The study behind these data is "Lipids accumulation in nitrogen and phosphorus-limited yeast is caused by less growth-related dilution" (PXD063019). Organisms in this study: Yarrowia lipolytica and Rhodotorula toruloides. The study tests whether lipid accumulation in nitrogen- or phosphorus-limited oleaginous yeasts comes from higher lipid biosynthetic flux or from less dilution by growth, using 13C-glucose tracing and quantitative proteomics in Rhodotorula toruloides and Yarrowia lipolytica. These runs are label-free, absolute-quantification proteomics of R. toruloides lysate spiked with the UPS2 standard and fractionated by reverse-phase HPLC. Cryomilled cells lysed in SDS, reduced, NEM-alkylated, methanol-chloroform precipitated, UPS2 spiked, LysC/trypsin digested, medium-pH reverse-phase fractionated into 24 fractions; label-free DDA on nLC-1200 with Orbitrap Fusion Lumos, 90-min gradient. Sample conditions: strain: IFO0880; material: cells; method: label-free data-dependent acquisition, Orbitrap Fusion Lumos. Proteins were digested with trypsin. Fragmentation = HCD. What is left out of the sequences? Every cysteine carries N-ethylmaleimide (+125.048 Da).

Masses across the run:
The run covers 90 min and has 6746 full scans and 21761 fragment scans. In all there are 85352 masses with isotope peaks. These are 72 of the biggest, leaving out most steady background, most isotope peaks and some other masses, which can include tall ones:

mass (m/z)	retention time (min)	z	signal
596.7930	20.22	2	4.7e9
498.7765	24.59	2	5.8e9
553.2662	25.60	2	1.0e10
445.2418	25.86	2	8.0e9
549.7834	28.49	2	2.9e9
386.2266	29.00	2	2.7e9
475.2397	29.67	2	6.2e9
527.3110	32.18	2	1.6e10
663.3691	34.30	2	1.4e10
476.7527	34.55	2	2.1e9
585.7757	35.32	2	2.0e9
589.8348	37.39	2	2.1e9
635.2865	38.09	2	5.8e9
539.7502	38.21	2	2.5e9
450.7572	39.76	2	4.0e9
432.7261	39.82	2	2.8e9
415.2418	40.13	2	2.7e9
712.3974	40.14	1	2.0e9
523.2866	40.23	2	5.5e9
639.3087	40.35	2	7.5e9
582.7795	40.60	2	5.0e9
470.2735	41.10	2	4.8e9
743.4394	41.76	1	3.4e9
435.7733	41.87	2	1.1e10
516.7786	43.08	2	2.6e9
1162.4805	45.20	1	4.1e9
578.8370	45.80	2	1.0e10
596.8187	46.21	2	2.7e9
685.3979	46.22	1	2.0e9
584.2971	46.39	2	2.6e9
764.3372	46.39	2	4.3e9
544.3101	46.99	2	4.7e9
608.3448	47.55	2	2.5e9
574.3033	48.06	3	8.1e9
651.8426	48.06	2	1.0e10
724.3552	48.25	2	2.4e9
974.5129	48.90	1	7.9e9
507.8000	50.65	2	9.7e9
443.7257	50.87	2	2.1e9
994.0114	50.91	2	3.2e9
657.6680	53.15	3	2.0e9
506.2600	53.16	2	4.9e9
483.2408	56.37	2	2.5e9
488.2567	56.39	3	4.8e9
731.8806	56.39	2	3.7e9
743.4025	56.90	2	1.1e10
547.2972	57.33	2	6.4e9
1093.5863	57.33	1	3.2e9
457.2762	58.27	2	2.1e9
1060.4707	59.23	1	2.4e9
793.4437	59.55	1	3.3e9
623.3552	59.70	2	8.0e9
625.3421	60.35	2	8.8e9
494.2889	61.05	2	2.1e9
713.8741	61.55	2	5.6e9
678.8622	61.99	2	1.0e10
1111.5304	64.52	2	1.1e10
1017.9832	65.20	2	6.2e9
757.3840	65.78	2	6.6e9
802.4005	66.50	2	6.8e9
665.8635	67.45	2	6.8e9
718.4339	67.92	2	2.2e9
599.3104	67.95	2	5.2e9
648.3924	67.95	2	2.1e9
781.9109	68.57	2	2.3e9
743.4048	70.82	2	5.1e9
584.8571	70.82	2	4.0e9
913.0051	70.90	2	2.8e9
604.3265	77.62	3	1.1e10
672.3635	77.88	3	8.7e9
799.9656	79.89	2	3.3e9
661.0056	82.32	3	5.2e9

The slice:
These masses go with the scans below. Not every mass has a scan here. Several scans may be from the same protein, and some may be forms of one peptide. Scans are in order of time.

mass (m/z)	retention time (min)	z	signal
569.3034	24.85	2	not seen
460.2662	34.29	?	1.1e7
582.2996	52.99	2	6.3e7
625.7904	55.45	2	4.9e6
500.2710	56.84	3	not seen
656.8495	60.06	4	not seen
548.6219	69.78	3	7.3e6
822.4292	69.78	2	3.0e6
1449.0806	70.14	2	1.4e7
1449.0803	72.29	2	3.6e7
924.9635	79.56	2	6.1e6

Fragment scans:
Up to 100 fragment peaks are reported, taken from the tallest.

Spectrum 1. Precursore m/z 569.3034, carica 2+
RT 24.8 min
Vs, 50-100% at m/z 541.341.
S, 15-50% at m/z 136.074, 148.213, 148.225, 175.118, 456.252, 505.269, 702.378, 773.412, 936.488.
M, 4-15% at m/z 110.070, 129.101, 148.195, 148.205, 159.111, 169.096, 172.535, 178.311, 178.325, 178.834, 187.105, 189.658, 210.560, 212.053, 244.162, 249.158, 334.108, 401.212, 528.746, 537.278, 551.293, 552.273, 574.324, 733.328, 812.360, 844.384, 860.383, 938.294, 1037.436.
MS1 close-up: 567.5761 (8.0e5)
What it could be: none found

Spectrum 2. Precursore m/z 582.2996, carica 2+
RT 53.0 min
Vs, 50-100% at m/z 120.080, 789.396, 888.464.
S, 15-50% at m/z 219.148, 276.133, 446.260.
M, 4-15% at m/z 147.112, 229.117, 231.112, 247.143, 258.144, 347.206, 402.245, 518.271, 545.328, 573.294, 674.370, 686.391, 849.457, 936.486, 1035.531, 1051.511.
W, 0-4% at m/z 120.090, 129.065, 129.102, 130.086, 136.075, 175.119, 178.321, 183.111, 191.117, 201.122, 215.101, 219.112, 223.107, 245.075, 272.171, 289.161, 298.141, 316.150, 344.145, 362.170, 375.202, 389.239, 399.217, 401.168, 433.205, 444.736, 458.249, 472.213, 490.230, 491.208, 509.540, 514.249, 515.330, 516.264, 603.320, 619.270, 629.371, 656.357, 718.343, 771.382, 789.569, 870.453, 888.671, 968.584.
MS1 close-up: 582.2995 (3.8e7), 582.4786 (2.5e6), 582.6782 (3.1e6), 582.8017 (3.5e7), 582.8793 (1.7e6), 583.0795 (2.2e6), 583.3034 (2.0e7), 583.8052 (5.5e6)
What it could be: {"GAFVDEVGLEK": "99%"}
Source protein: Kinetochore protein SPC25 (RHTO0S_10e03708g, A0A061B644)
Ions assigned:
- immonium F, 120.080
- b2, 129.065
- y1-H2O, 129.102
- y1-NH3, 130.086
- y1, 147.112
- internal AF-CO, 191.117
- internal VD, 215.101
- internal AF, 219.112
- internal FV-CO, 219.148
- internal DE, 245.075
- internal FV, 247.143
- y2-H2O, 258.144
- b3, 276.133
- internal VDE, 344.145
- a4, 347.206
- internal FVD, 362.170
- b4, 375.202
- y3, 389.239
- internal DEVG, 401.168
- internal AFVD, 433.205
- y8²⁺, 444.736
- y4, 446.260
- b5-H2O, 472.213
- b5, 490.230
- y9²⁺, 518.271
- y5, 545.328
- precursor-H2O²⁺, 573.294
- b6, 619.270
- y6-H2O, 656.357
- y6, 674.370
- b7, 718.343
- y7-H2O, 771.382
- y7, 789.396
- y8-H2O, 870.453
- y9, 1035.531
Probable second peptide in the scan: IDSYGNLLGGR (2+, m/z 582.80): y1 175.119, b2 229.117, y3 289.161, b3 316.150, y4 402.245, y5 515.330, y6 629.371, y7 686.391, y8 849.457, y9 936.486, y10 1051.511

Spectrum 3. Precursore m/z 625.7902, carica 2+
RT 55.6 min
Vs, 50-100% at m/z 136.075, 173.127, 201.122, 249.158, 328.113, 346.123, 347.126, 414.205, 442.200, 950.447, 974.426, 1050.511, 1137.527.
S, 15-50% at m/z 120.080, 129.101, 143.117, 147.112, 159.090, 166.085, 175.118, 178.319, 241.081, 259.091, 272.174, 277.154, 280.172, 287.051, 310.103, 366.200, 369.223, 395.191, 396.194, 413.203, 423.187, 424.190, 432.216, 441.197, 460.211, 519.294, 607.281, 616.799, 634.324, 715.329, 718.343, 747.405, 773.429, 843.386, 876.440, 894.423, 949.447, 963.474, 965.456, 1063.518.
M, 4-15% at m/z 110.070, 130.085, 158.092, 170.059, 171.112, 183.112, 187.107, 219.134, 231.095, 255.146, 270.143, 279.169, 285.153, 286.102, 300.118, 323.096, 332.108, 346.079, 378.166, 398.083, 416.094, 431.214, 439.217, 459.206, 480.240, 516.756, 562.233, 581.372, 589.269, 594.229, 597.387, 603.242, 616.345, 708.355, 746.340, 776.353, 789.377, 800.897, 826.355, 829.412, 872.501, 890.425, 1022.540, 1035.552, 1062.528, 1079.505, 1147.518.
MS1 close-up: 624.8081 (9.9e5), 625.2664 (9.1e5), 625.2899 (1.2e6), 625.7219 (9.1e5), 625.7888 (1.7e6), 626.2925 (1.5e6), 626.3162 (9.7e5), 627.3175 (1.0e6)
What it could be: {"LYMQFEYEK": "95%"}
Source protein: RHTO0S14e03202g1_1 (RHTO0S_14e03202g, A0A061BHN5)
Ions assigned:
- immonium F, 120.080
- y1-H2O, 129.101
- y1-NH3, 130.085
- immonium Y, 136.075
- y1, 147.112
- a2, 249.158
- b2, 277.154
- y3, 439.217
- y5, 715.329
- y6-NH3, 826.355
- y6, 843.386
- y7, 974.426

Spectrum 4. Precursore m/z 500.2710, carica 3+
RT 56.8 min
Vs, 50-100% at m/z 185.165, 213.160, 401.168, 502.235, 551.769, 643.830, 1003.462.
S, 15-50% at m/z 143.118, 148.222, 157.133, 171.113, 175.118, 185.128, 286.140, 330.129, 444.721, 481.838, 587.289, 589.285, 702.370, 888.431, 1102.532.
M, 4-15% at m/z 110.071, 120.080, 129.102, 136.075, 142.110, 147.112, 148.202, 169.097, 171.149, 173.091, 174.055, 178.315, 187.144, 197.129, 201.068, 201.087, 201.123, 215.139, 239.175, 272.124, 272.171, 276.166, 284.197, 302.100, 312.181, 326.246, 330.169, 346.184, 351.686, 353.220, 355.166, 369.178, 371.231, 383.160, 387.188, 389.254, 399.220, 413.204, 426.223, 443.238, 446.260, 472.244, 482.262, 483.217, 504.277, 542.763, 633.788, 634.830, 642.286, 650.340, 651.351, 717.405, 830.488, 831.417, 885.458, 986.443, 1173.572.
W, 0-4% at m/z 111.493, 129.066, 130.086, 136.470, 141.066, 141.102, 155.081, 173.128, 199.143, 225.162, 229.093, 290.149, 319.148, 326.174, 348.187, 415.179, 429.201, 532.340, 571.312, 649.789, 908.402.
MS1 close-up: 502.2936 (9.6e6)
What it could be: {"LVLAVN(deam)GEIYNHR": "99%"}
Source protein: asparagine synthase (glutamine-hydrolyzing) (AAT19DRAFT_15137, A0A2T0A6F3)
Ions assigned:
- immonium H, 110.071
- immonium Y, 136.075
- internal AV-CO, 143.118
- internal LA-CO, 157.133
- internal AV, 171.113
- y1, 175.118
- internal LA, 185.128
- a2, 185.165
- b2, 213.160
- internal VN(deam)G, 272.124
- internal VLA, 284.197
- internal AVN(deam), 286.140
- internal N(deam)GE, 302.100
- y2, 312.181
- b3, 326.246
- y5²⁺, 351.686
- internal VN(deam)GE, 401.168
- y3, 426.223
- y7²⁺, 444.721
- y8²⁺, 502.235
- y9-H2O²⁺, 542.763
- y9²⁺, 551.769
- y10²⁺, 587.289
- y4, 589.285
- y11-H2O²⁺, 634.830
- y11²⁺, 643.830
- y5, 702.370
- y6, 831.417
- y7, 888.431
- y8-NH3, 986.443
- y8, 1003.462
- y9, 1102.532
- y10, 1173.572

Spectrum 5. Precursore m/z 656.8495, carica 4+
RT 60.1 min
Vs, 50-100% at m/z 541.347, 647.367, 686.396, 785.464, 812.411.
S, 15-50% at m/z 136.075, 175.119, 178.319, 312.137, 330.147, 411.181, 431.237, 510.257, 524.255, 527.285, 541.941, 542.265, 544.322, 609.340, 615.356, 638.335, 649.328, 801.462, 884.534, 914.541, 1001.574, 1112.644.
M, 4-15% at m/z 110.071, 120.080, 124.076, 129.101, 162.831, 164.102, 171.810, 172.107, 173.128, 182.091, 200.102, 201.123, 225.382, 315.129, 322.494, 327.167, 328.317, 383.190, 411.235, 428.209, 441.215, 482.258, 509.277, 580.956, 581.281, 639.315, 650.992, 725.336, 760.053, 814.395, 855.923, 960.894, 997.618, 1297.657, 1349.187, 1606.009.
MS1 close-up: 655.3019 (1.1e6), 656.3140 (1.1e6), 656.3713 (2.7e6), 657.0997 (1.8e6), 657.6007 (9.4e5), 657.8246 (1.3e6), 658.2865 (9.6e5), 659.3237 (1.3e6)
What it could be: {"RPFTVSLLSPAASPSSTSSAAPLHSR": "60%"}
Source protein: P-loop containing nucleoside triphosphate hydrolase protein (FGENESH: predicted gene_1.562, A0A0K3CC16), if the peptide is right
Ions assigned:
- immonium H, 110.071
- immonium F, 120.080
- y1, 175.119
- internal SPAA, 327.167
- y17³⁺, 541.941
- y5, 609.340
- y13²⁺, 649.328
- b7, 801.462
- y17²⁺, 812.411
- y18²⁺, 855.923
- b8, 914.541
- b9, 1001.574
- y13, 1297.657

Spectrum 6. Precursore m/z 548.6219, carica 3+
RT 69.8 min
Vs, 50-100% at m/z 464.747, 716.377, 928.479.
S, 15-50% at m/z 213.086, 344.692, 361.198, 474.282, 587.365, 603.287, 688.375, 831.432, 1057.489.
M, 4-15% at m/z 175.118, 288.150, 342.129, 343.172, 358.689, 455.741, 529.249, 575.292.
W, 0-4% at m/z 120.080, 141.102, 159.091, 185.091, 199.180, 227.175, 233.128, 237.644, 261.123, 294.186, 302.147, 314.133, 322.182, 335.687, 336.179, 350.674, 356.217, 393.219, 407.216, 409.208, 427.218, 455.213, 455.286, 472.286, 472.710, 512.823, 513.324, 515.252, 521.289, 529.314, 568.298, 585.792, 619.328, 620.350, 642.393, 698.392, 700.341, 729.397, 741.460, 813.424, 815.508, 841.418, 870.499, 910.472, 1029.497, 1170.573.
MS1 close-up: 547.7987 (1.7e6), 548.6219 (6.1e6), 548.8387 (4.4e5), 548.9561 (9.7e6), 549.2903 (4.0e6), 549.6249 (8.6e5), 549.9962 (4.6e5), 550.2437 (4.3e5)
What it could be: {"GERPYLPDEILWR": "99%"}
Source protein: asparagine synthase (glutamine-hydrolyzing) (AAT19DRAFT_15137, A0A2T0A6F3)
Ions assigned:
- immonium W, 159.091
- y1, 175.118
- internal PD-CO, 185.091
- internal IL-CO, 199.180
- internal PD, 213.086
- internal IL, 227.175
- internal PY-CO, 233.128
- y3²⁺, 237.644
- internal PY, 261.123
- y4²⁺, 294.186
- b5²⁺, 302.147
- internal PDE, 342.129
- b3, 343.172
- internal EIL, 356.217
- b6²⁺, 358.689
- y2, 361.198
- b7²⁺, 407.216
- internal LPDE, 455.213
- y7-H2O²⁺, 455.741
- y7²⁺, 464.747
- y3, 474.282
- y8²⁺, 521.289
- b9²⁺, 529.249
- internal PDEIL, 568.298
- a5, 575.292
- b10²⁺, 585.792
- y4, 587.365
- b5, 603.287
- a6, 688.375
- y5-H2O, 698.392
- b6, 716.377
- y11²⁺, 729.397
- b7, 813.424
- y6, 831.432
- y7-H2O, 910.472
- y7, 928.479
- a9, 1029.497
- b9, 1057.489
- b10, 1170.573

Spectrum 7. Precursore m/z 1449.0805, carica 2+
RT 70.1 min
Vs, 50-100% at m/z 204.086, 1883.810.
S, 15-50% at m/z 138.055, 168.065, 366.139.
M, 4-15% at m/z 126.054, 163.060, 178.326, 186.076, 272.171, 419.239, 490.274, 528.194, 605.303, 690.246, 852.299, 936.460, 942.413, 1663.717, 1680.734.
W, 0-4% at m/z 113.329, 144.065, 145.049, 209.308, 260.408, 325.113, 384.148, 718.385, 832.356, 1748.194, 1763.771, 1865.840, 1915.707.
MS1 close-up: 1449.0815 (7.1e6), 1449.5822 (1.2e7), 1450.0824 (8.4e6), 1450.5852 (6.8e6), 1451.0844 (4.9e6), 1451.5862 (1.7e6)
What it could be: {"DCVTN(HexNAc2Hex5)SSMLDAFPR": "90%"}
Source protein: RHTO0S14e03202g1_1 (RHTO0S_14e03202g, A0A061BHN5)
Ions assigned:
- oxonium HexNAc fragment, 138.055
- oxonium HexNAc fragment, 144.065
- oxonium HexNAc-2H2O, 168.065
- oxonium HexNAc-H2O, 186.076
- oxonium HexNAc, 204.086
- y2, 272.171
- oxonium HexHexNAc, 366.139
- y3, 419.239
- y4, 490.274
- oxonium Hex2HexNAc, 528.194
- y5, 605.303
- y6, 718.385
- y8, 936.460
- Y1²⁺, 942.413
- Y0, 1680.734
- Y1, 1883.810

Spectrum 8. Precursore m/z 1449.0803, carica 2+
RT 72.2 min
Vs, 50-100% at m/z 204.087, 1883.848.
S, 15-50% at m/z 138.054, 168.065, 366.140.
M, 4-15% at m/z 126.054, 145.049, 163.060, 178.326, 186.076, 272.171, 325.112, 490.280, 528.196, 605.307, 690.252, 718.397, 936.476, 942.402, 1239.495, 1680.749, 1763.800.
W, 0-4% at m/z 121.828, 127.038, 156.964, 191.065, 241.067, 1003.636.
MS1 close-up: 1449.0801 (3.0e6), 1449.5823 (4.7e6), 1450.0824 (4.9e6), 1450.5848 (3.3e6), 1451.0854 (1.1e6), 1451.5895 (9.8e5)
What it could be: {"DCVTN(HexNAc2Hex5)SSMLDAFPR": "90%"}
Source protein: RHTO0S14e03202g1_1 (RHTO0S_14e03202g, A0A061BHN5)
Ions assigned:
- oxonium HexNAc fragment, 138.054
- oxonium HexNAc-2H2O, 168.065
- oxonium HexNAc-H2O, 186.076
- oxonium HexNAc, 204.087
- y2, 272.171
- oxonium HexHexNAc, 366.140
- y4, 490.280
- oxonium Hex2HexNAc, 528.196
- y5, 605.307
- y6, 718.397
- y8, 936.476
- Y1²⁺, 942.402
- Y0, 1680.749
- Y1, 1883.848

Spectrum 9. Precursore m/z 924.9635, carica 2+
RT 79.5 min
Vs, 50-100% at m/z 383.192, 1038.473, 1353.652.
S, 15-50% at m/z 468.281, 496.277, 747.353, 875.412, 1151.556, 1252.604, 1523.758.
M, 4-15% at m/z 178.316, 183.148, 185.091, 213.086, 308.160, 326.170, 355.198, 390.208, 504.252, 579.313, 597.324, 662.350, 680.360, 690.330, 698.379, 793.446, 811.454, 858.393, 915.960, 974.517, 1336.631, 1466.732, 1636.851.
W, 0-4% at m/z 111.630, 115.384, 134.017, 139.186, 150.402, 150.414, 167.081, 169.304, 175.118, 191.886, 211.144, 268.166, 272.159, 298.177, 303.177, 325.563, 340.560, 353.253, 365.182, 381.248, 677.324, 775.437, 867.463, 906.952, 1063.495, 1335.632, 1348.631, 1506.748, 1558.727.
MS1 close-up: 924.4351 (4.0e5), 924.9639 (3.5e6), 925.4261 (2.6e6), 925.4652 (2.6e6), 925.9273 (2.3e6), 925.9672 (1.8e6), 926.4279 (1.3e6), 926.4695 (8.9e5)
What it could be: {"DPIGITTLYQGWNSQR": "99%"}
Source protein: asparagine synthase (glutamine-hydrolyzing) (AAT19DRAFT_15137, A0A2T0A6F3)
Ions assigned:
- y1, 175.118
- internal PI-CO, 183.148
- a2, 185.091
- internal PI, 211.144
- b2, 213.086
- internal PIG, 268.166
- internal GIT, 272.159
- a3, 298.177
- y2, 303.177
- b3-H2O, 308.160
- b3, 326.170
- a4, 355.198
- b4-H2O, 365.182
- internal PIGI, 381.248
- b4, 383.192
- y3, 390.208
- a5, 468.281
- b5, 496.277
- y4, 504.252
- b6-H2O, 579.313
- b6, 597.324
- y11²⁺, 677.324
- b7-H2O, 680.360
- y5, 690.330
- b7, 698.379
- y6, 747.353
- b8-H2O, 793.446
- b8, 811.454
- y7-NH3, 858.393
- y7, 875.412
- precursor-H2O²⁺, 915.960
- b9, 974.517
- y8, 1038.473
- y9, 1151.556
- y10, 1252.604
- y11-H2O, 1335.632
- y11-NH3, 1336.631
- y11, 1353.652
- y12, 1466.732
- y13-NH3, 1506.748
- y13, 1523.758
- y14, 1636.851

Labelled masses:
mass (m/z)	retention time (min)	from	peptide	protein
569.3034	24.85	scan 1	unlabelled	-
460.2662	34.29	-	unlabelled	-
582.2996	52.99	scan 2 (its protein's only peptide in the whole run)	GAFVDEVGLEK	Kinetochore protein SPC25 (A0A061B644) (rests on one peptide)
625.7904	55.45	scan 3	LYMQFEYEK	RHTO0S14e03202g1_1 (A0A061BHN5)
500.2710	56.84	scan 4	LVLAVN(deam)GEIYNHR	asparagine synthase (glutamine-hydrolyzing) (A0A2T0A6F3)
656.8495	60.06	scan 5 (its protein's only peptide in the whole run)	RPFTVSLLSPAASPSSTSSAAPLHSR (uncertain)	P-loop containing nucleoside triphosphate hydrolase protein (A0A0K3CC16), if the peptide is right (rests on one peptide)
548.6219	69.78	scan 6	GERPYLPDEILWR	asparagine synthase (glutamine-hydrolyzing) (A0A2T0A6F3)
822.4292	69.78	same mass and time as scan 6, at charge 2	GERPYLPDEILWR	asparagine synthase (glutamine-hydrolyzing) (A0A2T0A6F3)
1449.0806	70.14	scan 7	DCVTN(HexNAc2Hex5)SSMLDAFPR	RHTO0S14e03202g1_1 (A0A061BHN5)
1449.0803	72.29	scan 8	DCVTN(HexNAc2Hex5)SSMLDAFPR	RHTO0S14e03202g1_1 (A0A061BHN5)
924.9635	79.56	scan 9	DPIGITTLYQGWNSQR	asparagine synthase (glutamine-hydrolyzing) (A0A2T0A6F3)

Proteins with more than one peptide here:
- Scans 3, 7 and 8: 2 peptides of RHTO0S14e03202g1_1 (RHTO0S_14e03202g, A0A061BHN5). These scans cover residues 330-343 and 346-354 of its 471 residues.
- Scans 4, 6 and 9: 3 peptides of asparagine synthase (glutamine-hydrolyzing) (AAT19DRAFT_15137, A0A2T0A6F3). These scans cover residues 71-83, 142-157 and 492-504 of its 605 residues.